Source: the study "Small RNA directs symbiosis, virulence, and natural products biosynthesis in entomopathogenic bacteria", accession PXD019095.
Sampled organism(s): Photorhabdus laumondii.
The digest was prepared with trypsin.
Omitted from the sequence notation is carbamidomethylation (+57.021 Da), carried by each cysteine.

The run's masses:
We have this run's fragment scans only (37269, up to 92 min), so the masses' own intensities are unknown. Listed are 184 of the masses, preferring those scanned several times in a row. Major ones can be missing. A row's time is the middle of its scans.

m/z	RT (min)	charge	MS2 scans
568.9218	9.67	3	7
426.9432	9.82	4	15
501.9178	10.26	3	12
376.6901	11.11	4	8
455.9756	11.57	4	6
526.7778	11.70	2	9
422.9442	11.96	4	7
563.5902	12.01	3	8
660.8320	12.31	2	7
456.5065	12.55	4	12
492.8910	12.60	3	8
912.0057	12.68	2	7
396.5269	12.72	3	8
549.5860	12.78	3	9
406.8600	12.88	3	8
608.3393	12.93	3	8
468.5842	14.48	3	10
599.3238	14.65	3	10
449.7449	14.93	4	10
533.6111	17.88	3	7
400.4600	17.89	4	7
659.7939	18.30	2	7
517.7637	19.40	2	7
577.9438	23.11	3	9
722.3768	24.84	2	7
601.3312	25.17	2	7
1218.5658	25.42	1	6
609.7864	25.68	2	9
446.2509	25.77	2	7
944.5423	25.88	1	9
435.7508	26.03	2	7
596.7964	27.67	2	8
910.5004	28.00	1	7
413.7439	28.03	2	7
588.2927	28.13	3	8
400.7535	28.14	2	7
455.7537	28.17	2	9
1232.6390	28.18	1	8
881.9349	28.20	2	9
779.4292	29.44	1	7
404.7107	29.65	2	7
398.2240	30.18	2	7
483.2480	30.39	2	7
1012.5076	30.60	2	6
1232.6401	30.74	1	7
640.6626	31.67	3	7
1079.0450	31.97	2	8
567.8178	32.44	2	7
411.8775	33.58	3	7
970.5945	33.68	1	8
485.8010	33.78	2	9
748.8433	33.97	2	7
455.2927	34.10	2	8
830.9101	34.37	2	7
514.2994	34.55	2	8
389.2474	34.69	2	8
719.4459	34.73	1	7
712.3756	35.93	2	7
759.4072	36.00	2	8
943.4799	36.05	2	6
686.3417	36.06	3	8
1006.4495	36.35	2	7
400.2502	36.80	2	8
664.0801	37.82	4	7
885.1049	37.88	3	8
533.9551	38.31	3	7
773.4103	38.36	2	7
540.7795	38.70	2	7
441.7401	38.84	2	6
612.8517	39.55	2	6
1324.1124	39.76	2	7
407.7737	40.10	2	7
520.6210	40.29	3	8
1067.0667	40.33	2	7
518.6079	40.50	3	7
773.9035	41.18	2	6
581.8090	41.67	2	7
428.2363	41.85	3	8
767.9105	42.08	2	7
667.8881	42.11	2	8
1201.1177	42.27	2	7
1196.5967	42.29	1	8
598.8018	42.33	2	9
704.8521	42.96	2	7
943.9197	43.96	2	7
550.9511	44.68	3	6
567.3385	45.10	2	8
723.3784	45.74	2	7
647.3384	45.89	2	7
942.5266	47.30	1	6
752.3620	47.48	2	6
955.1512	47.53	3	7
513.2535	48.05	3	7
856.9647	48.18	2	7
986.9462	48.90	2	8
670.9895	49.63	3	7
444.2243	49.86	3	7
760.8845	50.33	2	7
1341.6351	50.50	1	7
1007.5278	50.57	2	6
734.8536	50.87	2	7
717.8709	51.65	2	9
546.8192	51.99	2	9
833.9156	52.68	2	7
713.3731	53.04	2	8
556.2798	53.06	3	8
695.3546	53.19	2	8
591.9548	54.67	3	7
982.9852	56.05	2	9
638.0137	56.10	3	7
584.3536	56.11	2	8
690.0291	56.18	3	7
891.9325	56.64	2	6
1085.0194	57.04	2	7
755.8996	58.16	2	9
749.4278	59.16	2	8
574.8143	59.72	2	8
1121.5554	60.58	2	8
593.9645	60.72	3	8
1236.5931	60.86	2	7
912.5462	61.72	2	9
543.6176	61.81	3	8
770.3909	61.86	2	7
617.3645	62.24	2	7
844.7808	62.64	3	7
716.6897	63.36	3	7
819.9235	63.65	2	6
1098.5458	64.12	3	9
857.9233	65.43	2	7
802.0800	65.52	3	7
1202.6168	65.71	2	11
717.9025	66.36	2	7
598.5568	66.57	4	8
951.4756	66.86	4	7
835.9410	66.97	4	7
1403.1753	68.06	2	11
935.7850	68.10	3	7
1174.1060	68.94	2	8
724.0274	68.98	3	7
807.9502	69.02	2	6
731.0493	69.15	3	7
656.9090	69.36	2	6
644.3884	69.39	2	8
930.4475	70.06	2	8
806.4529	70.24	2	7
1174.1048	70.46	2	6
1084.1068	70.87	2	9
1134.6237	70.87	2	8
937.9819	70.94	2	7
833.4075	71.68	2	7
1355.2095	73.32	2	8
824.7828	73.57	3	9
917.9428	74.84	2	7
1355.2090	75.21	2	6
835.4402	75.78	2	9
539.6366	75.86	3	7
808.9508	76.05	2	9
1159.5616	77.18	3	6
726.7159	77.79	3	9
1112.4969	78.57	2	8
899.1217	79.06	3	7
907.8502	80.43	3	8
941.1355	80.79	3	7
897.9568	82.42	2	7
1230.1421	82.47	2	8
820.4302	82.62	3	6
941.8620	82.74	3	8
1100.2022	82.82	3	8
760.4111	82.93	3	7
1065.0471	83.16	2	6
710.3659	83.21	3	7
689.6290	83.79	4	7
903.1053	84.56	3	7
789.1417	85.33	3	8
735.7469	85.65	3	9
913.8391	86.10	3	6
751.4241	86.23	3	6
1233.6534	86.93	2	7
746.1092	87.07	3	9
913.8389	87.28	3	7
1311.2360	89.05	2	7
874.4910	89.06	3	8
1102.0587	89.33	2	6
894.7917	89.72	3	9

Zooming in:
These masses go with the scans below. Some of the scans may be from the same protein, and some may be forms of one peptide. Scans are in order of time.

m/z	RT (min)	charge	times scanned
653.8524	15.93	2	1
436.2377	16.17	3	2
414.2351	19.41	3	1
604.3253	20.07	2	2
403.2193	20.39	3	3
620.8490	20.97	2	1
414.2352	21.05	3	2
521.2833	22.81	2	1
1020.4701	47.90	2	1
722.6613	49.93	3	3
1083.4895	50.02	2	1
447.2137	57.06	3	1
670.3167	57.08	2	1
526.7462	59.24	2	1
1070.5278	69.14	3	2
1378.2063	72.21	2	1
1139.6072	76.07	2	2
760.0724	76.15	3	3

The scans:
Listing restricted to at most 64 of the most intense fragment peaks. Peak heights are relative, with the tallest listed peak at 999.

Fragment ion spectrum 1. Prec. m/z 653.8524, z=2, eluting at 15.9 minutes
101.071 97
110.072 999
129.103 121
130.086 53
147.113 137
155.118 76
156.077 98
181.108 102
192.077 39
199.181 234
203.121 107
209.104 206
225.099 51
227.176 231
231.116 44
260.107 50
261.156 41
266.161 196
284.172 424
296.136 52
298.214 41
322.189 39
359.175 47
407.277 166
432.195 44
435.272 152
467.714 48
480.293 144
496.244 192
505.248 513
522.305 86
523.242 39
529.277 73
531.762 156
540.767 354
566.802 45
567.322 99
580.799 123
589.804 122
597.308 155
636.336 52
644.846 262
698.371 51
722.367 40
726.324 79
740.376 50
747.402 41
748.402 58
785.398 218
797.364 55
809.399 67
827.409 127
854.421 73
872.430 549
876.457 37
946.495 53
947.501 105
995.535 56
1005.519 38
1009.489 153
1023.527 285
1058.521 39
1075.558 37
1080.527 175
Annotated peaks: 147.113 [y_1 +K], 284.172 [y_2 +H], 480.293 [y_4 +PV], 567.322 [y_5 +S], 698.371 [y_6 +M], 785.398 [y_7 +S], 872.430 [y_8 +S], 1009.489 [y_9 +H], 505.248 [y_9^2], 1080.527 [y_10 +A], 540.767 [y_10^2], 597.308 [y_11^2 +L], 227.176 [b_2 +LL], 298.214 [b_3 +A], 435.272 [b_4 +H], 522.305 [b_5 +S], 740.376 [b_7 +SM], 827.409 [b_8 +S], 1023.527 [b_10 +PV], 580.799 [b_11^2 +H], 129.103 [y_1-18], 130.086 [y_1-17], 266.161 [y_2-18], 854.421 [y_8-18], 496.244 [y_9-18^2], 531.762 [y_10-18^2], 722.367 [b_7-18], 809.399 [b_8-18], 1005.519 [b_10-18], 199.181 [a_2], 407.277 [a_4], 995.535 [a_10], 644.846 [p-18^2], 181.108 [internal AH-28], 209.104 [internal AH], 225.099 [internal HS], 296.136 [internal AHS], 322.189 [internal LAH], 110.072 [Imm-H]
Leading candidate: LLAHSSMSPVHK
Confidence in the match: 99%
Source protein: Periplasmic oligopeptide-binding protein OppA (oppA, A0A6L9JM17)

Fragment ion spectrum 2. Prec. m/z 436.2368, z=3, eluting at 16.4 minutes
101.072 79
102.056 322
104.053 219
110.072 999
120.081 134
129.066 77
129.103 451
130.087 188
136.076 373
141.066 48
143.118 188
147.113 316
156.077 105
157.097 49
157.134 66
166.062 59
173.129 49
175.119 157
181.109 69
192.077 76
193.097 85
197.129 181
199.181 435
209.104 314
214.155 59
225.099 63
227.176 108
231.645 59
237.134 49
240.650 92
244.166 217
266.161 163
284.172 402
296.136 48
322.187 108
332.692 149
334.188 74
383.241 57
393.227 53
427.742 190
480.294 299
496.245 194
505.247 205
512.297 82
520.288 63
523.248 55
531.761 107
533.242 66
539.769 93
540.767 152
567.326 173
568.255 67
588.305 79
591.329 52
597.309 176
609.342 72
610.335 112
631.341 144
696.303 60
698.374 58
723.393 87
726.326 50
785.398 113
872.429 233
The same neutral mass as scan 1, in a different charge state. Shared peaks include scan 1's y_2, y_4, y_5, y_7, y_8, y_9^2, y_10^2 and y_11^2.
Annotated peaks: 147.113 [y_1 +K], 284.172 [y_2 +H], 383.241 [y_3 +V], 480.294 [y_4 +P], 240.650 [y_4^2], 567.326 [y_5 +S], 785.398 [y_7 +SM], 872.429 [y_8 +S], 505.247 [y_9^2 +H], 540.767 [y_10^2 +A], 597.309 [y_11^2 +L], 227.176 [b_2 +LL], 609.342 [b_6], 129.103 [y_1-18], 130.087 [y_1-17], 266.161 [y_2-18], 496.245 [y_9-18^2], 531.761 [y_10-18^2], 588.305 [y_11-18^2], 591.329 [b_6-18], 199.181 [a_2], 181.109 [internal AH-28], 197.129 [internal PV], 209.104 [internal AH], 225.099 [internal HS], 237.134 [internal VH], 296.136 [internal AHS], 322.187 [internal LAH], 334.188 [internal PVH], 104.053 [Imm-M], 110.072 [Imm-H]
Leading candidate: LLAHSSMSPVHK
Confidence in the match: 99%
Source protein: Periplasmic oligopeptide-binding protein OppA (oppA, A0A6L9JM17)

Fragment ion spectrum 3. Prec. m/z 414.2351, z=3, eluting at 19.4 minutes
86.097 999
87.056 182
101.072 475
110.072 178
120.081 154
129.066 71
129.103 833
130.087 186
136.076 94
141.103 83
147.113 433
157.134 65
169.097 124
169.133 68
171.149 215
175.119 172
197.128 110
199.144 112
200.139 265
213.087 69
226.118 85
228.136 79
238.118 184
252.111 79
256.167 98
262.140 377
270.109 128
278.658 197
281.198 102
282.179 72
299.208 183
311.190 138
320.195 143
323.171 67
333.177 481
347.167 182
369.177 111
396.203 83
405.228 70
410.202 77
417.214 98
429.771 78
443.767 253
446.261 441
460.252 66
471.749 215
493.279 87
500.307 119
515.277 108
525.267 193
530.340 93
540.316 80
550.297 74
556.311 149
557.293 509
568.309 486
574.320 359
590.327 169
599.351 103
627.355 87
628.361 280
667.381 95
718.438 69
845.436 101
Annotated peaks: 147.113 [y_1 +K], 262.140 [y_2 +D], 333.177 [y_3 +A], 446.261 [y_4 +L], 574.320 [y_5 +Q], 845.436 [y_8 +DGV], 471.749 [y_9^2 +P], 200.139 [b_2 +AK], 299.208 [b_3 +V], 568.309 [b_6 +PDG], 667.381 [b_7 +V], 129.103 [y_1-18], 130.087 [y_1-17], 556.311 [y_5-18], 557.293 [y_5-17], 278.658 [y_5-18^2], 281.198 [b_3-18], 282.179 [b_3-17], 141.103 [b_3-18^2], 493.279 [b_5-18], 550.297 [b_6-18], 540.316 [a_6], 169.133 [internal VP-28], 197.128 [internal VP], 213.087 [internal PD], 228.136 [internal VQ], 270.109 [internal PDG], 369.177 [internal VPDG], 86.097 [Imm-L/I], 101.072 [Imm-Q]
Leading candidate: AKVPDGVQLADK
Confidence in the match: 99%
Source protein: Periplasmic oligopeptide-binding protein OppA (oppA, A0A6L9JM17)

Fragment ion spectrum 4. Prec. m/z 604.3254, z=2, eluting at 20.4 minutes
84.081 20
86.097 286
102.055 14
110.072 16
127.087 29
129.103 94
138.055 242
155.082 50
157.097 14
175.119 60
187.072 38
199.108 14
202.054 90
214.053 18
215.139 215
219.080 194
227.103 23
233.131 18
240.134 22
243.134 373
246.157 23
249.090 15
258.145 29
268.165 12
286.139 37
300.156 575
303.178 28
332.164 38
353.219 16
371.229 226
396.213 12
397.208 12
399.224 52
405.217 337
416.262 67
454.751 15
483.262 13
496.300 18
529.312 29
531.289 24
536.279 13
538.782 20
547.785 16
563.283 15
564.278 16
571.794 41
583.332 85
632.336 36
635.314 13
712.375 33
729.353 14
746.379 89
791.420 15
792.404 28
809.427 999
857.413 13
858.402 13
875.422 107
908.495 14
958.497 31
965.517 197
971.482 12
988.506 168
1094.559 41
Annotated peaks: 175.119 [y_1 +R], 246.157 [y_2 +A], 496.300 [y_4 +HL], 583.332 [y_5 +S], 809.427 [y_7 +PE], 405.217 [y_7^2], 908.495 [y_8 +V], 454.751 [y_8^2], 965.517 [y_9 +G], 483.262 [y_9^2], 1094.559 [y_10 +E], 547.785 [y_10^2], 243.134 [b_2 +IE], 300.156 [b_3 +G], 399.224 [b_4 +V], 791.420 [y_7-18], 792.404 [y_7-17], 396.213 [y_7-18^2], 538.782 [y_10-18^2], 215.139 [a_2], 371.229 [a_4], 129.103 [internal GV-28], 157.097 [internal GV], 187.072 [internal EG], 199.108 [internal PE-28], 227.103 [internal PE], 286.139 [internal EGV], 564.278 [internal PESHL], 635.314 [internal PESHLA], 86.097 [Imm-L/I], 102.055 [Imm-E], 110.072 [Imm-H]
Leading candidate: IEGVPESHLAR
Confidence in the match: 99%
Source protein: Periplasmic oligopeptide-binding protein OppA (oppA, A0A6L9JM17)

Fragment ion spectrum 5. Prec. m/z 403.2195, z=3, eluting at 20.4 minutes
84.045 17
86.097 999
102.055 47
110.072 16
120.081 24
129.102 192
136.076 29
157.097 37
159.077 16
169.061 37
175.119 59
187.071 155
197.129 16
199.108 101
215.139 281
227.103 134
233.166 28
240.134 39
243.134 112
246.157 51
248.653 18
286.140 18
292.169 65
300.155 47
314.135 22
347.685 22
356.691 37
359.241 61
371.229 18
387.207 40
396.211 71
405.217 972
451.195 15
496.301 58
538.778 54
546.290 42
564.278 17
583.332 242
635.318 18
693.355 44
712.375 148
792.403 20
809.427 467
Same neutral mass as scan 4, at another charge and at about the same time. The peaks in common include scan 4's b_2, b_3, y_1, y_2, y_4, y_5, y_7 and y_7^2.
Annotated peaks: 175.119 [y_1 +R], 246.157 [y_2 +A], 359.241 [y_3 +L], 496.301 [y_4 +H], 248.653 [y_4^2], 583.332 [y_5 +S], 292.169 [y_5^2], 356.691 [y_6^2 +E], 809.427 [y_7 +P], 405.217 [y_7^2], 243.134 [b_2 +IE], 300.155 [b_3 +G], 347.685 [y_6-18^2], 792.403 [y_7-17], 396.211 [y_7-18^2], 538.778 [y_10-18^2], 215.139 [a_2], 129.102 [internal GV-28], 157.097 [internal GV], 159.077 [internal EG-28], 169.061 [internal EG-18], 187.071 [internal EG], 197.129 [internal VP], 199.108 [internal PE-28], 227.103 [internal PE], 286.140 [internal EGV], 314.135 [internal PES], 451.195 [internal PESH], 564.278 [internal PESHL], 635.318 [internal PESHLA], 84.045 [Imm-E-18], 86.097 [Imm-L/I], 102.055 [Imm-E], 110.072 [Imm-H]
Leading candidate: IEGVPESHLAR
Confidence in the match: 99%
Source protein: Periplasmic oligopeptide-binding protein OppA (oppA, A0A6L9JM17)

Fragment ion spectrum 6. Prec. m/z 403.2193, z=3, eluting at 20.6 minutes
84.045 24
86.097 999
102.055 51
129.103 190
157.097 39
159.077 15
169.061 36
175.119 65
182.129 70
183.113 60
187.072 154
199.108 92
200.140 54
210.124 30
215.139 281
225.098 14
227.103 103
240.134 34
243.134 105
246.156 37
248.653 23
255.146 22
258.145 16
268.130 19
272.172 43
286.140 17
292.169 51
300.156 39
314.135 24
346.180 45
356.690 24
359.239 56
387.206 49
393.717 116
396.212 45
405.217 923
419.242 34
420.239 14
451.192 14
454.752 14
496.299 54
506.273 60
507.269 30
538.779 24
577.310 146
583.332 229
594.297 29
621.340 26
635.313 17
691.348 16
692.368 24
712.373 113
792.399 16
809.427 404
The same neutral mass as scan 4, at another charge and at about the same time. The peaks in common include scan 4's b_3, y_1, y_2, y_4, y_5, y_7, y_7^2 and y_8^2.
Annotated peaks: 175.119 [y_1 +R], 246.156 [y_2 +A], 359.239 [y_3 +L], 496.299 [y_4 +H], 248.653 [y_4^2], 583.332 [y_5 +S], 292.169 [y_5^2], 356.690 [y_6^2 +E], 809.427 [y_7 +P], 405.217 [y_7^2], 454.752 [y_8^2 +V], 243.134 [b_2 +IE], 300.156 [b_3 +G], 792.399 [y_7-17], 396.212 [y_7-18^2], 538.779 [y_10-18^2], 215.139 [a_2], 129.103 [internal GV-28], 157.097 [internal GV], 159.077 [internal EG-28], 169.061 [internal EG-18], 187.072 [internal EG], 199.108 [internal PE-28], 225.098 [internal SH], 227.103 [internal PE], 268.130 [internal EGV-18], 286.140 [internal EGV], 314.135 [internal PES], 451.192 [internal PESH], 635.313 [internal PESHLA], 84.045 [Imm-E-18], 86.097 [Imm-L/I], 102.055 [Imm-E]
Leading candidate: IEGVPESHLAR
Confidence in the match: 99%
Source protein: Periplasmic oligopeptide-binding protein OppA (oppA, A0A6L9JM17)

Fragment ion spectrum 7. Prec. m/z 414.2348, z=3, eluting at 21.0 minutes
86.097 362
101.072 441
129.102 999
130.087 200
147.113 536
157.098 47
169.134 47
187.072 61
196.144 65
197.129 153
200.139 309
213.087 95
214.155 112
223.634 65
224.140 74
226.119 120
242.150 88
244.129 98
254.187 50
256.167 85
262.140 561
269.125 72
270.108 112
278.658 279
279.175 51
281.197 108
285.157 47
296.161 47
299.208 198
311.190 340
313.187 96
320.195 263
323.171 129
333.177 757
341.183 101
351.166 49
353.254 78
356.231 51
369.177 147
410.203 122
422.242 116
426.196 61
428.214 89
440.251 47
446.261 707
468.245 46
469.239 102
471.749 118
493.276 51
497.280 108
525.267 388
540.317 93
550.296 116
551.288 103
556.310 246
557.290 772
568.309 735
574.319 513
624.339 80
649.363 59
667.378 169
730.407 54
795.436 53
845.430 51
The same precursor as scan 3, but 2 min later. Recurring here: scan 3's b_7, y_1, y_2, y_3, y_4, y_5, y_8 and y_9^2.
Annotated peaks: 147.113 [y_1 +K], 262.140 [y_2 +D], 333.177 [y_3 +A], 446.261 [y_4 +L], 223.634 [y_4^2], 574.319 [y_5 +Q], 730.407 [y_7 +GV], 845.430 [y_8 +D], 471.749 [y_9^2 +P], 200.139 [b_2 +AK], 299.208 [b_3 +V], 568.309 [b_6 +PDG], 667.378 [b_7 +V], 795.436 [b_8 +Q], 129.102 [y_1-18], 130.087 [y_1-17], 244.129 [y_2-18], 556.310 [y_5-18], 557.290 [y_5-17], 278.658 [y_5-18^2], 281.197 [b_3-18], 493.276 [b_5-18], 550.296 [b_6-18], 551.288 [b_6-17], 649.363 [b_7-18], 540.317 [a_6], 157.098 [internal GV], 169.134 [internal VP-28], 187.072 [internal AD], 197.129 [internal VP], 213.087 [internal PD], 214.155 [internal QL-28], 242.150 [internal QL], 270.108 [internal PDG], 285.157 [internal GVQ], 313.187 [internal QLA], 369.177 [internal VPDG], 428.214 [internal QLAD], 440.251 [internal KVPD], 86.097 [Imm-L/I], 101.072 [Imm-Q]
Leading candidate: AKVPDGVQLADK
Confidence in the match: 99%
Source protein: Periplasmic oligopeptide-binding protein OppA (oppA, A0A6L9JM17)

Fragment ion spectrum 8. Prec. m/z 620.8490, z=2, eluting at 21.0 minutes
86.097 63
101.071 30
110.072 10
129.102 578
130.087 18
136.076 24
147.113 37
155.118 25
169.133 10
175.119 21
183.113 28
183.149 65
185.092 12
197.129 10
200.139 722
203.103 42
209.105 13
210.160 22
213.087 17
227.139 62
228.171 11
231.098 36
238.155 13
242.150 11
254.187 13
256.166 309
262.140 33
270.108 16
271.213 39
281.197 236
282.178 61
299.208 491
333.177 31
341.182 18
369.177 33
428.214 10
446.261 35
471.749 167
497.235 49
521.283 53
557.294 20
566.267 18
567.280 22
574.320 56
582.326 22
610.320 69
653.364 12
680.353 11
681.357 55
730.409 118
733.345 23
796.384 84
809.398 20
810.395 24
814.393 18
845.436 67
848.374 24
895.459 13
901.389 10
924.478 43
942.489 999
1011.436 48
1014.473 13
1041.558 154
Same neutral mass as scan 3, at another charge, but 2 min later. Shared peaks include that scan's b_3, y_1, y_2, y_3, y_4, y_5, y_8 and y_9^2.
Annotated peaks: 147.113 [y_1 +K], 262.140 [y_2 +D], 333.177 [y_3 +A], 446.261 [y_4 +L], 574.320 [y_5 +Q], 730.409 [y_7 +GV], 845.436 [y_8 +D], 942.489 [y_9 +P], 471.749 [y_9^2], 1041.558 [y_10 +V], 521.283 [y_10^2], 200.139 [b_2 +AK], 299.208 [b_3 +V], 129.102 [y_1-18], 130.087 [y_1-17], 557.294 [y_5-17], 924.478 [y_9-18], 183.113 [b_2-17], 281.197 [b_3-18], 282.178 [b_3-17], 271.213 [a_3], 169.133 [internal VP-28], 185.092 [internal PD-28], 197.129 [internal VP], 213.087 [internal PD], 228.171 [internal KV], 242.150 [internal QL], 270.108 [internal PDG], 369.177 [internal VPDG], 428.214 [internal QLAD], 497.235 [internal PDGVQ], 610.320 [internal PDGVQL], 86.097 [Imm-L/I], 101.071 [Imm-Q]
Leading candidate: AKVPDGVQLADK
Confidence in the match: 99%
Source protein: Periplasmic oligopeptide-binding protein OppA (oppA, A0A6L9JM17)

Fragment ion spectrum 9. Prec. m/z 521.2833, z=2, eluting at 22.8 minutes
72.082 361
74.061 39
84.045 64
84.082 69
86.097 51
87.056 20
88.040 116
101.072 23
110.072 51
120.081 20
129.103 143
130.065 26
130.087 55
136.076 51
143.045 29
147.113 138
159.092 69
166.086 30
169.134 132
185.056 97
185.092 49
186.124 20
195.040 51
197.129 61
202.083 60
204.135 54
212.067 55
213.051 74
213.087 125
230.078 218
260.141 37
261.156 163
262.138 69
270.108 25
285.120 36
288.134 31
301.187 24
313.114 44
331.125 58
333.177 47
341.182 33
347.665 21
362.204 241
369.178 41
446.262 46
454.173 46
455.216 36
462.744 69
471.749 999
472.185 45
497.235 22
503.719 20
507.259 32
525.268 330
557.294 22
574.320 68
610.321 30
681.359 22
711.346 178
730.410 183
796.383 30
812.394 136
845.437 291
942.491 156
Against scan 7, the neutral mass is about 199.13 Da lighter. Shared peaks include that scan's y_1, y_2, y_3, y_4, y_5, y_7, y_8 and y_9^2. Shifted by that mass: that scan's b_6 to 369.178 (b_4 here).
Annotated peaks: 147.113 [y_1 +K], 262.138 [y_2 +D], 333.177 [y_3 +A], 446.262 [y_4 +L], 574.320 [y_5 +Q], 730.410 [y_7 +GV], 845.437 [y_8 +D], 942.491 [y_9 +P], 471.749 [y_9^2], 197.129 [b_2 +VP], 369.178 [b_4 +DG], 129.103 [y_1-18], 130.087 [y_1-17], 557.294 [y_5-17], 462.744 [y_9-18^2], 169.134 [a_2], 341.182 [a_4], 185.092 [internal PD-28], 213.087 [internal PD], 270.108 [internal PDG], 497.235 [internal PDGVQ], 610.321 [internal PDGVQL], 72.082 [Imm-V], 84.045 [Imm-Q-17], 84.082 [Imm-K-17], 86.097 [Imm-L/I], 88.040 [Imm-D], 101.072 [Imm-Q]
Leading candidate: VPDGVQLADK
Confidence in the match: 99%
Source protein: Periplasmic oligopeptide-binding protein OppA (oppA, A0A6L9JM17)
Apparently also in the isolation window: DNTWYTGGK, charge 2, m/z 521.24; its peaks: 204.135 [y_2], 230.078 [b_2], 261.156 [y_3], 331.125 [b_3], 362.204 [y_4], 525.268 [y_5], 711.346 [y_6], 812.394 [y_7]

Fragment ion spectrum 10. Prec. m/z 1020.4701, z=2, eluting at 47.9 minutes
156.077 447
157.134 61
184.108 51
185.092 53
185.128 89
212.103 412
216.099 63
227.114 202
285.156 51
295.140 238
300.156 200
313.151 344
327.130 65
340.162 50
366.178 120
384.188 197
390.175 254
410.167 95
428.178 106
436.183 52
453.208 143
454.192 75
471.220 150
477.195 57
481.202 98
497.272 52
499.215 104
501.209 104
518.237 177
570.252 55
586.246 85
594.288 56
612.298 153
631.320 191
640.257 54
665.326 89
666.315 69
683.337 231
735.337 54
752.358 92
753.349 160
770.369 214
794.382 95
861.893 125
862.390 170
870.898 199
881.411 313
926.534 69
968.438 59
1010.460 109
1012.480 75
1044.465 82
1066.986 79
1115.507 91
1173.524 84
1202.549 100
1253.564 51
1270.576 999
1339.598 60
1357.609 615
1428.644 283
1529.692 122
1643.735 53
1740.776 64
Annotated peaks: 156.077 [y_1 +H], 227.114 [y_2 +A], 390.175 [y_3 +Y], 518.237 [y_4 +Q], 631.320 [y_5 +L], 794.382 [y_6 +Y], 881.411 [y_7 +S], 1010.460 [y_8 +E], 1173.524 [y_9 +Y], 1270.576 [y_10 +P], 1357.609 [y_11 +S], 1428.644 [y_12 +A], 1529.692 [y_13 +T], 1643.735 [y_14 +N], 1740.776 [y_15 +P], 870.898 [y_15^2], 185.128 [b_2 +LA], 300.156 [b_3 +D], 612.298 [b_6 +PNT], 683.337 [b_7 +A], 770.369 [b_8 +S], 501.209 [y_4-17], 1339.598 [y_11-18], 861.893 [y_15-18^2], 862.390 [y_15-17^2], 594.288 [b_6-18], 665.326 [b_7-18], 666.315 [b_7-17], 752.358 [b_8-18], 753.349 [b_8-17], 1012.480 [b_10-18], 157.134 [a_2], 184.108 [internal PN-28], 185.092 [internal SP], 212.103 [internal PN], 216.099 [internal NT], 295.140 [internal PNT-18], 313.151 [internal PNT], 327.130 [internal DPN], 384.188 [internal PNTA], 428.178 [internal DPNT], 471.220 [internal PNTAS], 477.195 [internal SPYE], 640.257 [internal PYESY]
Leading candidate: LADPNTASPYESYLQYAH
Confidence in the match: 99%
Source protein: Periplasmic oligopeptide-binding protein OppA (oppA, A0A6L9JM17)

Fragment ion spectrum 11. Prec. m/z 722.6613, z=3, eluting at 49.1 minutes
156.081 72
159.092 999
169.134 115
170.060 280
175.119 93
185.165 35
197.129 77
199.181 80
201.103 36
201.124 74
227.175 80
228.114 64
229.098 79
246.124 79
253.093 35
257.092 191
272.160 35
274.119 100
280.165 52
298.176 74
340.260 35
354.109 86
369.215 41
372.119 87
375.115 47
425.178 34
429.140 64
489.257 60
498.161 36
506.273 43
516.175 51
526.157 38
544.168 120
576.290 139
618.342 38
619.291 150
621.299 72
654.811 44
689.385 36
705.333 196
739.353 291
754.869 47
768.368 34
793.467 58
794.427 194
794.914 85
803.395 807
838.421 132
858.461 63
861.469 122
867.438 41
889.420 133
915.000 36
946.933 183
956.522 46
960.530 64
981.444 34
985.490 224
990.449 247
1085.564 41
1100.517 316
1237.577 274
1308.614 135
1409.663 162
Annotated peaks: 175.119 [y_1 +R], 489.257 [y_3 +WQ], 576.290 [y_4 +S], 739.353 [y_5 +Y], 838.421 [y_6 +V], 985.490 [y_7 +F], 1100.517 [y_8 +D], 1237.577 [y_9 +H], 619.291 [y_9^2], 1308.614 [y_10 +A], 654.811 [y_10^2], 1409.663 [y_11 +T], 705.333 [y_11^2], 754.869 [y_12^2 +V], 803.395 [y_13^2 +P], 889.420 [y_15^2 +GD], 946.933 [y_16^2 +N[Deamidated]], 990.449 [y_17^2 +S], 274.119 [b_2 +WS], 981.444 [y_17-18^2], 372.119 [b_3-17], 429.140 [b_4-17], 544.168 [b_5-17], 246.124 [a_2], 169.134 [internal PV-28], 197.129 [internal PV], 201.124 [internal VT], 253.093 [internal HD], 272.160 [internal VTA], 280.165 [internal PVT-18], 298.176 [internal PVT], 369.215 [internal PVTA], 375.115 [internal SN[Deamidated]GD], 425.178 [internal TAHD], 506.273 [internal PVTAH], 621.299 [internal PVTAHD], 159.092 [Imm-W]
Leading candidate: WSN[Deamidated]GDPVTAHDFVYSWQR
Confidence in the match: 65%
Source protein: Periplasmic oligopeptide-binding protein OppA (oppA, A0A6L9JM17), if the peptide is right

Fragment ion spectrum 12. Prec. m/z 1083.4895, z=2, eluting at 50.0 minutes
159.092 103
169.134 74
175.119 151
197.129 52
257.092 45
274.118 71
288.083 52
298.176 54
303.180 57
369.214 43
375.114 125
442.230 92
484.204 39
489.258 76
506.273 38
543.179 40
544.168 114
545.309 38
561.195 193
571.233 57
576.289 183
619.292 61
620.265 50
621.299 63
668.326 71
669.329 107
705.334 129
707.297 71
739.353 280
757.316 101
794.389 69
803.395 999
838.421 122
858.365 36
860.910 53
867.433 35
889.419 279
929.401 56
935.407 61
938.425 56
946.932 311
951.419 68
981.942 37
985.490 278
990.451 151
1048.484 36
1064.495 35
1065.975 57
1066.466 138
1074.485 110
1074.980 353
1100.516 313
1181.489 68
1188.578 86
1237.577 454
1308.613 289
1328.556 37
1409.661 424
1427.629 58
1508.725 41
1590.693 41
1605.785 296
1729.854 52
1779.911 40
Annotated peaks: 175.119 [y_1 +R], 303.180 [y_2 +Q], 489.258 [y_3 +W], 576.289 [y_4 +S], 739.353 [y_5 +Y], 838.421 [y_6 +V], 985.490 [y_7 +F], 1100.516 [y_8 +D], 1237.577 [y_9 +H], 619.292 [y_9^2], 1308.613 [y_10 +A], 1409.661 [y_11 +T], 705.334 [y_11^2], 1508.725 [y_12 +V], 1605.785 [y_13 +P], 803.395 [y_13^2], 860.910 [y_14^2 +D], 889.419 [y_15^2 +G], 946.932 [y_16^2 +N[Deamidated]], 990.451 [y_17^2 +S], 274.118 [b_2 +WS], 561.195 [b_5 +N[Deamidated]GD], 757.316 [b_7 +PV], 858.365 [b_8 +T], 929.401 [b_9 +A], 1066.466 [b_10 +H], 1181.489 [b_11 +D], 1328.556 [b_12 +F], 1427.629 [b_13 +V], 1590.693 [b_14 +Y], 794.389 [y_13-18^2], 938.425 [y_16-17^2], 981.942 [y_17-17^2], 543.179 [b_5-18], 544.168 [b_5-17], 1074.485 [p-18^2], 1074.980 [p-17^2], 169.134 [internal PV-28], 197.129 [internal PV], 288.083 [internal N[Deamidated]GD], 298.176 [internal PVT], 369.214 [internal PVTA], 375.114 [internal SN[Deamidated]GD], 506.273 [internal PVTAH], 621.299 [internal PVTAHD], 159.092 [Imm-W]
Leading candidate: WSN[Deamidated]GDPVTAHDFVYSWQR
Confidence in the match: 99%
Source protein: Periplasmic oligopeptide-binding protein OppA (oppA, A0A6L9JM17)

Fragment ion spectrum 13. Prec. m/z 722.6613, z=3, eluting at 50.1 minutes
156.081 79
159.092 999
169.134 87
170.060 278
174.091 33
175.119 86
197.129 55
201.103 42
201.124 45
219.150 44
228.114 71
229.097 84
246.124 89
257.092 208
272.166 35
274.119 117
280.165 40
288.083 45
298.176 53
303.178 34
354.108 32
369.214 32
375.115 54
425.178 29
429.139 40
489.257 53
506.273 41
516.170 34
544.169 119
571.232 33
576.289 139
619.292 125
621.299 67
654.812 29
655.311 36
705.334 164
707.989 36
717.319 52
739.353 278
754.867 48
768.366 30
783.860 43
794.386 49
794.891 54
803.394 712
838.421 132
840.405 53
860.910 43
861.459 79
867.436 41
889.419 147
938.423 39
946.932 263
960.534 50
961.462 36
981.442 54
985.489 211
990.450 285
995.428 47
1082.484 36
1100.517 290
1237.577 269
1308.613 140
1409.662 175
The same neutral mass as scan 12, at another charge and at about the same time. Recurring here: scan 12's y_10, y_11, y_11^2, y_13^2, y_14^2, y_15^2, y_16^2 and y_17^2.
Annotated peaks: 175.119 [y_1 +R], 303.178 [y_2 +Q], 489.257 [y_3 +W], 576.289 [y_4 +S], 739.353 [y_5 +Y], 838.421 [y_6 +V], 985.489 [y_7 +F], 1100.517 [y_8 +D], 1237.577 [y_9 +H], 619.292 [y_9^2], 1308.613 [y_10 +A], 654.812 [y_10^2], 1409.662 [y_11 +T], 705.334 [y_11^2], 754.867 [y_12^2 +V], 803.394 [y_13^2 +P], 860.910 [y_14^2 +D], 889.419 [y_15^2 +G], 946.932 [y_16^2 +N[Deamidated]], 990.450 [y_17^2 +S], 274.119 [b_2 +WS], 794.386 [y_13-18^2], 938.423 [y_16-17^2], 981.442 [y_17-18^2], 429.139 [b_4-17], 544.169 [b_5-17], 246.124 [a_2], 169.134 [internal PV-28], 197.129 [internal PV], 201.124 [internal VT], 280.165 [internal PVT-18], 288.083 [internal N[Deamidated]GD], 298.176 [internal PVT], 369.214 [internal PVTA], 375.115 [internal SN[Deamidated]GD], 425.178 [internal TAHD], 506.273 [internal PVTAH], 621.299 [internal PVTAHD], 159.092 [Imm-W], 655.311 [y_10^2 13C], 794.891 [y_13-18^2 13C]
Leading candidate: WSN[Deamidated]GDPVTAHDFVYSWQR
Confidence in the match: 75%
Source protein: Periplasmic oligopeptide-binding protein OppA (oppA, A0A6L9JM17), if the peptide is right

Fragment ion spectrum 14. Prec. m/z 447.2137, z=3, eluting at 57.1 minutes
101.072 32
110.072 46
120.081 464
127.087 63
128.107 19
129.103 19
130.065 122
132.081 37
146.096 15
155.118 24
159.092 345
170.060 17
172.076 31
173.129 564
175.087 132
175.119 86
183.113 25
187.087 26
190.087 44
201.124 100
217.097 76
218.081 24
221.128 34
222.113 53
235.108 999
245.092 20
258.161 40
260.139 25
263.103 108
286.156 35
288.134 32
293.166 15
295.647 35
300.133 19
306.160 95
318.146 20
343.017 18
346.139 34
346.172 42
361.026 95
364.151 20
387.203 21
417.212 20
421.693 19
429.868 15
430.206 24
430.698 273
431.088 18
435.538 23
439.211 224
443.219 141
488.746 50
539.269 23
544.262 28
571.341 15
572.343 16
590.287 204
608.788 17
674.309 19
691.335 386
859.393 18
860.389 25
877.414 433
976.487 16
Annotated peaks: 175.119 [y_1 +R], 306.160 [y_2 +M], 443.219 [y_3 +H], 222.113 [y_3^2], 590.287 [y_4 +F], 295.647 [y_4^2], 691.335 [y_5 +T], 346.172 [y_5^2], 877.414 [y_6 +W], 439.211 [y_6^2], 976.487 [y_7 +V], 488.746 [y_7^2], 539.269 [y_8^2 +T], 263.103 [b_2 +DF], 364.151 [b_3 +T], 674.309 [y_5-17], 860.389 [y_6-17], 430.206 [y_6-18^2], 430.698 [y_6-17^2], 245.092 [b_2-18], 346.139 [b_3-18], 235.108 [a_2], 173.129 [internal TV-28], 183.113 [internal TV-18], 201.124 [internal TV], 258.161 [internal VW-28], 260.139 [internal WT-28], 286.156 [internal VW], 288.134 [internal WT], 387.203 [internal TVW], 110.072 [Imm-H], 120.081 [Imm-F], 159.092 [Imm-W]
Leading candidate: DFTVWTFHMR
Confidence in the match: 99%
Source protein: Periplasmic oligopeptide-binding protein OppA (oppA, A0A6L9JM17)

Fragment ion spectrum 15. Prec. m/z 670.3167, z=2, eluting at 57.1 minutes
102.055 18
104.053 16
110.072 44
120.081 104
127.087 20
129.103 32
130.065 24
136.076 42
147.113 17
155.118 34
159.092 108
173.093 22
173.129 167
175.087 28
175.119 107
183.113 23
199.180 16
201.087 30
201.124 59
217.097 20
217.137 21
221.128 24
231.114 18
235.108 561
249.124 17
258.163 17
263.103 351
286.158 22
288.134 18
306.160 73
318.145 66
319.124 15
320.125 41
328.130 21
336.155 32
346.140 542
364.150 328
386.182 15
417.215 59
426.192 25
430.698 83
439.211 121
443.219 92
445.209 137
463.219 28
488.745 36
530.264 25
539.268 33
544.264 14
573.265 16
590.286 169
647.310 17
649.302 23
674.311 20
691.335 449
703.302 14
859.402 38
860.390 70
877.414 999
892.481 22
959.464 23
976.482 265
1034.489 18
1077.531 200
The same neutral mass as scan 14, in a different charge state and at about the same time. Recurring here: that scan's y_3, y_4, y_5, y_6, y_6^2, y_7, y_7^2 and y_8^2.
Annotated peaks: 175.119 [y_1 +R], 306.160 [y_2 +M], 443.219 [y_3 +H], 590.286 [y_4 +F], 691.335 [y_5 +T], 877.414 [y_6 +W], 439.211 [y_6^2], 976.482 [y_7 +V], 488.745 [y_7^2], 1077.531 [y_8 +T], 539.268 [y_8^2], 263.103 [b_2 +DF], 364.150 [b_3 +T], 463.219 [b_4 +V], 649.302 [b_5 +W], 426.192 [y_3-17], 573.265 [y_4-17], 674.311 [y_5-17], 859.402 [y_6-18], 860.390 [y_6-17], 430.698 [y_6-17^2], 959.464 [y_7-17], 530.264 [y_8-18^2], 346.140 [b_3-18], 445.209 [b_4-18], 235.108 [a_2], 336.155 [a_3], 173.129 [internal TV-28], 183.113 [internal TV-18], 201.124 [internal TV], 221.128 [internal FT-28], 231.114 [internal FT-18], 249.124 [internal FT], 258.163 [internal VW-28], 286.158 [internal VW], 288.134 [internal WT], 386.182 [internal TFH], 104.053 [Imm-M], 110.072 [Imm-H], 120.081 [Imm-F], 159.092 [Imm-W]
Leading candidate: DFTVWTFHMR
Confidence in the match: 99%
Source protein: Periplasmic oligopeptide-binding protein OppA (oppA, A0A6L9JM17)

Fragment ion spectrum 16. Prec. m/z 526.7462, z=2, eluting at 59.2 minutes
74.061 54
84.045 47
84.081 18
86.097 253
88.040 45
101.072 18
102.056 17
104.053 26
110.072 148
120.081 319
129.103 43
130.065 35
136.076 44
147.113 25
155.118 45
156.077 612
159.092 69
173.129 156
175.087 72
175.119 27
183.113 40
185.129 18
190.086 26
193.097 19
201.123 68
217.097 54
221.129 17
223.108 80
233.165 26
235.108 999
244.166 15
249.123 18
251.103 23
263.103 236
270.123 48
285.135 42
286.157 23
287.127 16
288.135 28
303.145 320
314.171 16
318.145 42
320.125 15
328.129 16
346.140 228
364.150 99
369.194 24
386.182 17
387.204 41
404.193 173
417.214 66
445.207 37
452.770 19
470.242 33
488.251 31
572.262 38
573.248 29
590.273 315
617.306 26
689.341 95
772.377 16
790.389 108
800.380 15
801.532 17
Against scan 15, the neutral mass is about 287.14 Da lighter. Shared peaks include scan 15's b_2 and b_3. Moved by the same mass: that scan's y_3 to 156.077 (y_1 here), y_4 to 303.145 (y_2 here), y_5 to 404.193 (y_3 here), y_6 to 590.273 (y_4 here), y_7 to 689.341 (y_5 here).
Annotated peaks: 156.077 [y_1 +H], 303.145 [y_2 +F], 404.193 [y_3 +T], 590.273 [y_4 +W], 689.341 [y_5 +V], 790.389 [y_6 +T], 263.103 [b_2 +DF], 364.150 [b_3 +T], 285.135 [y_2-18], 386.182 [y_3-18], 572.262 [y_4-18], 772.377 [y_6-18], 346.140 [b_3-18], 445.207 [b_4-18], 88.040 [a_1], 235.108 [a_2], 173.129 [internal TV-28], 183.113 [internal TV-18], 201.123 [internal TV], 221.129 [internal FT-28], 249.123 [internal FT], 270.123 [internal WT-18], 286.157 [internal VW], 288.135 [internal WT], 369.194 [internal TVW-18], 387.204 [internal TVW], 488.251 [internal TVWT], 74.061 [Imm-T], 110.072 [Imm-H], 120.081 [Imm-F], 159.092 [Imm-W]
Leading candidate: DFTVWTFH
Confidence in the match: 99%
Source protein: Periplasmic oligopeptide-binding protein OppA (oppA, A0A6L9JM17)

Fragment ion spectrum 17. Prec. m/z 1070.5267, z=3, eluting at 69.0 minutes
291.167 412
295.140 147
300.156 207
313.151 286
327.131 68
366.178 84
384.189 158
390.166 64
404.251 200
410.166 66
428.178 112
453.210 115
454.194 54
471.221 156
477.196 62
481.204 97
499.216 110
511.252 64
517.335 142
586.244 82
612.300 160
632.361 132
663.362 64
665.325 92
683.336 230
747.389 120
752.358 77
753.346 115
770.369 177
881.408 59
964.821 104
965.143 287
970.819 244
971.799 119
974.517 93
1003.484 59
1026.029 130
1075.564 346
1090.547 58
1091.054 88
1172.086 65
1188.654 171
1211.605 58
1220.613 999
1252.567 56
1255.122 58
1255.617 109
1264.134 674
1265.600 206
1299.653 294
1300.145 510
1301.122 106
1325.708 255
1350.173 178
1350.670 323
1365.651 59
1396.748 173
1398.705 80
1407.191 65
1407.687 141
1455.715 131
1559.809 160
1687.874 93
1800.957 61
Relative to scan 10, the neutral mass is about 1169.63 Da heavier. Shared peaks include scan 10's b_3, b_6, b_7 and b_8. Shifted by that mass: scan 10's y_1 to 1325.708 (y_12 here), y_2 to 1396.748 (y_13 here), y_3 to 1559.809 (y_14 here), y_4 to 1687.874 (y_15 here), y_5 to 1800.957 (y_16 here).
Annotated peaks: 291.167 [y_3 +SGK], 404.251 [y_4 +I], 517.335 [y_5 +I], 632.361 [y_6 +D], 747.389 [y_7 +D], 974.517 [y_9 +NI], 1075.564 [y_10 +T], 1188.654 [y_11 +I], 1325.708 [y_12 +H], 663.362 [y_12^2], 1396.748 [y_13 +A], 1559.809 [y_14 +Y], 1687.874 [y_15 +Q], 1800.957 [y_16 +L], 1026.029 [y_18^2 +SY], 1090.547 [y_19^2 +E], 1172.086 [y_20^2 +Y], 1220.613 [y_21^2 +P], 1264.134 [y_22^2 +S], 1299.653 [y_23^2 +A], 1350.173 [y_24^2 +T], 1407.191 [y_25^2 +N], 1455.715 [y_26^2 +P], 970.819 [y_26^3], 300.156 [b_3 +LAD], 511.252 [b_5 +PN], 612.300 [b_6 +T], 683.336 [b_7 +A], 770.369 [b_8 +S], 1211.605 [y_21-18^2], 1255.122 [y_22-18^2], 1255.617 [y_22-17^2], 665.325 [b_7-18], 752.358 [b_8-18], 753.346 [b_8-17], 295.140 [internal PNT-18], 313.151 [internal PNT], 327.131 [internal DPN], 384.189 [internal PNTA], 390.166 [internal PYE], 428.178 [internal DPNT], 471.221 [internal PNTAS], 477.196 [internal SPYE], 1091.054 [y_19^2 13C], 1300.145 [y_23^2 13C], 1350.670 [y_24^2 13C], 1407.687 [y_25^2 13C]
Leading candidate: LADPNTASPYESYLQYAHITNIDDIISGK
Confidence in the match: 99%
Source protein: Periplasmic oligopeptide-binding protein OppA (oppA, A0A6L9JM17)

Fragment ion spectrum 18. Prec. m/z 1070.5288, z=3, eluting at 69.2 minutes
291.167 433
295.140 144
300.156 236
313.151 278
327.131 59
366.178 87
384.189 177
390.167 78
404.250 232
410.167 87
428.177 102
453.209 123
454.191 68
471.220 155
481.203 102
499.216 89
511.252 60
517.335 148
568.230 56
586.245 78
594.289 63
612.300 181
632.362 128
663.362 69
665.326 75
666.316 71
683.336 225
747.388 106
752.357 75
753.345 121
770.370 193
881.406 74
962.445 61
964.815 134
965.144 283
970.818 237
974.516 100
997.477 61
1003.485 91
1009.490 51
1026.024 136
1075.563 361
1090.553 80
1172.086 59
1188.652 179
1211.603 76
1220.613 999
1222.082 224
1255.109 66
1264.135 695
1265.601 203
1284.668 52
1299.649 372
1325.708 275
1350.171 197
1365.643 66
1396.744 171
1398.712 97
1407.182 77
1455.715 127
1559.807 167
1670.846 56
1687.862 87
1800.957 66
The same precursor as scan 17 and at about the same time. Recurring here: scan 17's y_19^2, y_20^2, y_21^2, y_23^2, y_24^2, y_25^2, y_26^2 and y_26^3.
Annotated peaks: 291.167 [y_3 +SGK], 404.250 [y_4 +I], 517.335 [y_5 +I], 632.362 [y_6 +D], 747.388 [y_7 +D], 974.516 [y_9 +NI], 1075.563 [y_10 +T], 1188.652 [y_11 +I], 1325.708 [y_12 +H], 663.362 [y_12^2], 1396.744 [y_13 +A], 1559.807 [y_14 +Y], 1687.862 [y_15 +Q], 1800.957 [y_16 +L], 1026.024 [y_18^2 +SY], 1090.553 [y_19^2 +E], 1172.086 [y_20^2 +Y], 1220.613 [y_21^2 +P], 1299.649 [y_23^2 +AS], 1350.171 [y_24^2 +T], 1407.182 [y_25^2 +N], 1455.715 [y_26^2 +P], 970.818 [y_26^3], 300.156 [b_3 +LAD], 511.252 [b_5 +PN], 612.300 [b_6 +T], 683.336 [b_7 +A], 770.370 [b_8 +S], 1670.846 [y_15-17], 1211.603 [y_21-18^2], 1255.109 [y_22-18^2], 594.289 [b_6-18], 665.326 [b_7-18], 666.316 [b_7-17], 752.357 [b_8-18], 753.345 [b_8-17], 295.140 [internal PNT-18], 313.151 [internal PNT], 327.131 [internal DPN], 384.189 [internal PNTA], 390.167 [internal PYE], 428.177 [internal DPNT], 471.220 [internal PNTAS]
Leading candidate: LADPNTASPYESYLQYAHITNIDDIISGK
Confidence in the match: 99%
Source protein: Periplasmic oligopeptide-binding protein OppA (oppA, A0A6L9JM17)

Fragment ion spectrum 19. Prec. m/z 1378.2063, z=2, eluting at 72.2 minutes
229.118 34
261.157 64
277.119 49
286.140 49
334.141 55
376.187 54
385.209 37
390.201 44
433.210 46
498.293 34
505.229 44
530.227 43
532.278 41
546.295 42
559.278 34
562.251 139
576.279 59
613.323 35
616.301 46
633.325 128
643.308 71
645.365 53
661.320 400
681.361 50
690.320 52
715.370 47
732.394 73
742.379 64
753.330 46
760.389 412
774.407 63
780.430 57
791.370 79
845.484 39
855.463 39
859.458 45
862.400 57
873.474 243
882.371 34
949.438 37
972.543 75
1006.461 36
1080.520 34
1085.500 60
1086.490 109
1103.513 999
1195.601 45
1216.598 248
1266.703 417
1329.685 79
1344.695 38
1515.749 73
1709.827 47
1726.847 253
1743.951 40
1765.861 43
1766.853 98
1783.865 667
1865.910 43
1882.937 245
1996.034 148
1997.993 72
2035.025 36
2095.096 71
Annotated peaks: 261.157 [y_2 +NK], 390.201 [y_3 +E], 576.279 [y_4 +W], 690.320 [y_5 +N], 791.370 [y_6 +T], 862.400 [y_7 +A], 949.438 [y_8 +S], 1006.461 [y_9 +G], 1103.513 [y_10 +P], 1216.598 [y_11 +L], 1329.685 [y_12 +I], 1515.749 [y_14 +GE], 1726.847 [y_16 +PN], 1783.865 [y_17 +G], 1882.937 [y_18 +V], 1996.034 [y_19 +I], 2095.096 [y_20 +V], 229.118 [b_2 +DL], 376.187 [b_3 +F], 505.229 [b_4 +E], 562.251 [b_5 +G], 661.320 [b_6 +V], 760.389 [b_7 +V], 873.474 [b_8 +I], 972.543 [b_9 +V], 1085.500 [y_10-18], 1086.490 [y_10-17], 1709.827 [y_16-17], 1765.861 [y_17-18], 1766.853 [y_17-17], 1865.910 [y_18-17], 643.308 [b_6-18], 742.379 [b_7-18], 855.463 [b_8-18], 633.325 [a_6], 732.394 [a_7], 845.484 [a_8], 277.119 [internal FE], 286.140 [internal EGV], 334.141 [internal FEG], 385.209 [internal EGVV], 433.210 [internal FEGV]
Leading candidate: DLFEGVVIVGPNGEILPGSATNWENK
Confidence in the match: 99%
Source protein: Periplasmic oligopeptide-binding protein OppA (oppA, A0A6L9JM17)

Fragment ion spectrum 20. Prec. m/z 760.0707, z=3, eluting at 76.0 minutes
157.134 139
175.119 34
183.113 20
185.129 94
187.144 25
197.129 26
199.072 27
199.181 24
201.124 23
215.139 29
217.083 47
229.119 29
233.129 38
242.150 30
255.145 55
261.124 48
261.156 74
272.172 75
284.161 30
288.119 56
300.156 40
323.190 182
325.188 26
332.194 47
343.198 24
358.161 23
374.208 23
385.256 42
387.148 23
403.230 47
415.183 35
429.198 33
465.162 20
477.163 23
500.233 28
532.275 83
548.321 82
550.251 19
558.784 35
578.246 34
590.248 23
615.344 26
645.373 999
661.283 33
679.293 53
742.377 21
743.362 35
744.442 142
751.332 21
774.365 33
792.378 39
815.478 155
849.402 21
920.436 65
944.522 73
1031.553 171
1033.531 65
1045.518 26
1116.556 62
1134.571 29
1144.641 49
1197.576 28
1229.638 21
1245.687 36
Annotated peaks: 175.119 [y_1 +R], 272.172 [y_2 +P], 385.256 [y_3 +L], 548.321 [y_4 +Y], 645.373 [y_5 +P], 323.190 [y_5^2], 744.442 [y_6 +V], 815.478 [y_7 +A], 944.522 [y_8 +E], 1031.553 [y_9 +S], 1144.641 [y_10 +L], 1245.687 [y_11 +T], 185.129 [b_2 +AL], 300.156 [b_3 +D], 415.183 [b_4 +D], 578.246 [b_5 +Y], 679.293 [b_6 +T], 792.378 [b_7 +L], 920.436 [b_8 +Q], 1033.531 [b_9 +L], 1134.571 [b_10 +T], 255.145 [y_2-17], 661.283 [b_6-18], 774.365 [b_7-18], 1116.556 [b_10-18], 1229.638 [b_11-18], 157.134 [a_2], 550.251 [a_5], 183.113 [internal LS-18], 187.144 [internal TL-28], 197.129 [internal VP], 199.072 [internal SE-18], 201.124 [internal LS], 215.139 [internal TL], 217.083 [internal SE], 229.119 [internal LD], 233.129 [internal PY-28], 242.150 [internal LQ], 261.124 [internal PY], 288.119 [internal SEA], 325.188 [internal TLQ-18], 343.198 [internal TLQ], 374.208 [internal PYL]
Leading candidate: ALDDYTLQLTLSEAVPYLPR
Confidence in the match: 99%
Source protein: Periplasmic oligopeptide-binding protein OppA (oppA, A0A6L9JM17)

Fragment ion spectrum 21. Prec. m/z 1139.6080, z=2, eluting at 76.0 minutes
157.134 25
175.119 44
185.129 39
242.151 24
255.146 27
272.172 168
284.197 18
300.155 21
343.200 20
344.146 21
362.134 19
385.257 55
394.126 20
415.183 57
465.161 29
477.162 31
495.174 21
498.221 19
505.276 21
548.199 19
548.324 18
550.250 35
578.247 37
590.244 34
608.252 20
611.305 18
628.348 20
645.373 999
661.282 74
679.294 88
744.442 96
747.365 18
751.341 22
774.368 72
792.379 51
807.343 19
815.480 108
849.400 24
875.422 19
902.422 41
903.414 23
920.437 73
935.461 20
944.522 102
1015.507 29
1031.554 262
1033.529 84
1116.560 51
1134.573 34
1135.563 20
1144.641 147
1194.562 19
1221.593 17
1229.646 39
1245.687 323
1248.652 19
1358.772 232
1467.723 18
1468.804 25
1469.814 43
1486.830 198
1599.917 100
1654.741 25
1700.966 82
Same neutral mass as scan 20, at another charge and at about the same time. The peaks in common include that scan's y_4, y_5, y_6, y_7, y_8, y_9, y_10 and y_11.
Annotated peaks: 175.119 [y_1 +R], 272.172 [y_2 +P], 385.257 [y_3 +L], 548.324 [y_4 +Y], 645.373 [y_5 +P], 744.442 [y_6 +V], 815.480 [y_7 +A], 944.522 [y_8 +E], 1031.554 [y_9 +S], 1144.641 [y_10 +L], 1245.687 [y_11 +T], 1358.772 [y_12 +L], 1486.830 [y_13 +Q], 1599.917 [y_14 +L], 1700.966 [y_15 +T], 185.129 [b_2 +AL], 300.155 [b_3 +D], 415.183 [b_4 +D], 578.247 [b_5 +Y], 679.294 [b_6 +T], 792.379 [b_7 +L], 920.437 [b_8 +Q], 1033.529 [b_9 +L], 1134.573 [b_10 +T], 255.146 [y_2-17], 628.348 [y_5-17], 1469.814 [y_13-17], 661.282 [b_6-18], 774.368 [b_7-18], 902.422 [b_8-18], 903.414 [b_8-17], 1015.507 [b_9-18], 1116.560 [b_10-18], 1229.646 [b_11-18], 157.134 [a_2], 550.250 [a_5], 242.151 [internal LQ], 343.200 [internal TLQ], 344.146 [internal LDD], 394.126 [internal DDY], 495.174 [internal DDYT], 1135.563 [b_10 13C]
Leading candidate: ALDDYTLQLTLSEAVPYLPR
Confidence in the match: 99%
Source protein: Periplasmic oligopeptide-binding protein OppA (oppA, A0A6L9JM17)

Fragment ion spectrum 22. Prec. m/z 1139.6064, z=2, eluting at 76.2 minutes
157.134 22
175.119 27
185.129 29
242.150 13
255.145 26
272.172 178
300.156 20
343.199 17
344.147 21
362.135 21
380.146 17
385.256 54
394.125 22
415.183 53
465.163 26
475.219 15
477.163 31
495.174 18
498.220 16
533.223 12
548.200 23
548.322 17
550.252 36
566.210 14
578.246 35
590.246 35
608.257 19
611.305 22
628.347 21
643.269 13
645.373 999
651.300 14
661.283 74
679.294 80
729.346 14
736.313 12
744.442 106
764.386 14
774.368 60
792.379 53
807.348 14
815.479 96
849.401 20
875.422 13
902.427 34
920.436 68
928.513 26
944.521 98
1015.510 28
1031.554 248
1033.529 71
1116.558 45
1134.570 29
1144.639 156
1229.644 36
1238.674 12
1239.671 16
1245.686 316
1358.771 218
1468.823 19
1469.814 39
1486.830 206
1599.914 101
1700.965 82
Same precursor as scan 21 and at about the same time. Shared peaks include that scan's y_8, y_9, y_10, y_11, y_12, y_13, y_14 and y_15.
Annotated peaks: 175.119 [y_1 +R], 272.172 [y_2 +P], 385.256 [y_3 +L], 548.322 [y_4 +Y], 645.373 [y_5 +P], 744.442 [y_6 +V], 815.479 [y_7 +A], 944.521 [y_8 +E], 1031.554 [y_9 +S], 1144.639 [y_10 +L], 1245.686 [y_11 +T], 1358.771 [y_12 +L], 1486.830 [y_13 +Q], 1599.914 [y_14 +L], 1700.965 [y_15 +T], 185.129 [b_2 +AL], 300.156 [b_3 +D], 415.183 [b_4 +D], 578.246 [b_5 +Y], 679.294 [b_6 +T], 792.379 [b_7 +L], 920.436 [b_8 +Q], 1033.529 [b_9 +L], 1134.570 [b_10 +T], 255.145 [y_2-17], 628.347 [y_5-17], 1468.823 [y_13-18], 1469.814 [y_13-17], 661.283 [b_6-18], 774.368 [b_7-18], 902.427 [b_8-18], 1015.510 [b_9-18], 1116.558 [b_10-18], 1229.644 [b_11-18], 157.134 [a_2], 550.252 [a_5], 651.300 [a_6], 764.386 [a_7], 242.150 [internal LQ], 343.199 [internal TLQ], 344.147 [internal LDD], 362.135 [internal DYT-18], 380.146 [internal DYT], 394.125 [internal DDY], 495.174 [internal DDYT]
Leading candidate: ALDDYTLQLTLSEAVPYLPR
Confidence in the match: 99%
Source protein: Periplasmic oligopeptide-binding protein OppA (oppA, A0A6L9JM17)

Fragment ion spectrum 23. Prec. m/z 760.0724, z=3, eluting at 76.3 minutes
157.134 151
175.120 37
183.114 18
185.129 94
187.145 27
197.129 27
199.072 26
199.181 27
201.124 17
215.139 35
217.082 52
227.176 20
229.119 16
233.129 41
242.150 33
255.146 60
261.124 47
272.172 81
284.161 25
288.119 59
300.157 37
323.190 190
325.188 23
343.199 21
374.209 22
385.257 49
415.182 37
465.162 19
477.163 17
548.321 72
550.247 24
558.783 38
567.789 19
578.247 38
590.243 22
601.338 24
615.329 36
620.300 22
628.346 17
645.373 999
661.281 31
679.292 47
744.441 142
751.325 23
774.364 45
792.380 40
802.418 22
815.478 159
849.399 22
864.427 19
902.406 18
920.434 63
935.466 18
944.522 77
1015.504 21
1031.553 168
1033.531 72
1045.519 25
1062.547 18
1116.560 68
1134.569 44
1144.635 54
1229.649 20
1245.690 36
The same neutral mass as scan 22, in a different charge state and at about the same time. Recurring here: that scan's y_4, y_5, y_6, y_7, y_8, y_9, y_10 and y_11.
Annotated peaks: 175.120 [y_1 +R], 272.172 [y_2 +P], 385.257 [y_3 +L], 548.321 [y_4 +Y], 645.373 [y_5 +P], 323.190 [y_5^2], 744.441 [y_6 +V], 815.478 [y_7 +A], 944.522 [y_8 +E], 1031.553 [y_9 +S], 1144.635 [y_10 +L], 1245.690 [y_11 +T], 185.129 [b_2 +AL], 300.157 [b_3 +D], 415.182 [b_4 +D], 578.247 [b_5 +Y], 679.292 [b_6 +T], 792.380 [b_7 +L], 920.434 [b_8 +Q], 1033.531 [b_9 +L], 1134.569 [b_10 +T], 255.146 [y_2-17], 628.346 [y_5-17], 661.281 [b_6-18], 774.364 [b_7-18], 1015.504 [b_9-18], 1116.560 [b_10-18], 1229.649 [b_11-18], 157.134 [a_2], 550.247 [a_5], 183.114 [internal LS-18], 187.145 [internal TL-28], 197.129 [internal VP], 199.072 [internal SE-18], 201.124 [internal LS], 215.139 [internal TL], 217.082 [internal SE], 229.119 [internal LD], 233.129 [internal PY-28], 242.150 [internal LQ], 261.124 [internal PY], 288.119 [internal SEA], 325.188 [internal TLQ-18], 343.199 [internal TLQ], 374.209 [internal PYL]
Leading candidate: ALDDYTLQLTLSEAVPYLPR
Confidence in the match: 99%
Source protein: Periplasmic oligopeptide-binding protein OppA (oppA, A0A6L9JM17)

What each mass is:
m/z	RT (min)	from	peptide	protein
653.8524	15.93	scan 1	LLAHSSMSPVHK	oppA
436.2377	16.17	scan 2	LLAHSSMSPVHK	oppA
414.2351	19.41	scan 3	AKVPDGVQLADK	oppA
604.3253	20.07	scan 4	IEGVPESHLAR	oppA
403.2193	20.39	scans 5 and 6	IEGVPESHLAR	oppA
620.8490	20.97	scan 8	AKVPDGVQLADK	oppA
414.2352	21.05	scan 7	AKVPDGVQLADK	oppA
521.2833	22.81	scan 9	VPDGVQLADK	oppA
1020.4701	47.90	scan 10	LADPNTASPYESYLQYAH	oppA
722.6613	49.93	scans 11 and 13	WSN[Deamidated]GDPVTAHDFVYSWQR (uncertain)	oppA, if the peptide is right
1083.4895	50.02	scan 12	WSN[Deamidated]GDPVTAHDFVYSWQR	oppA
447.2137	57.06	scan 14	DFTVWTFHMR	oppA
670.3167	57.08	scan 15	DFTVWTFHMR	oppA
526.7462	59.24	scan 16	DFTVWTFH	oppA
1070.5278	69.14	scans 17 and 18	LADPNTASPYESYLQYAHITNIDDIISGK	oppA
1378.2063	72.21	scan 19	DLFEGVVIVGPNGEILPGSATNWENK	oppA
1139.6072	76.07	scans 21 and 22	ALDDYTLQLTLSEAVPYLPR	oppA
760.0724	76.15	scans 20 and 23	ALDDYTLQLTLSEAVPYLPR	oppA

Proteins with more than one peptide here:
- Scans 1, 2, 3, 4, 5, 6, 7, 8, 9, 10, 12, 14, 15, 16, 17, 18, 19, 20, 21, 22 and 23: 11 peptides of Periplasmic oligopeptide-binding protein OppA (oppA, A0A6L9JM17). These scans cover residues 29-40, 59-105, 110-156 and 166-197 of its 546 residues. Scans 11 and 13 may belong here too.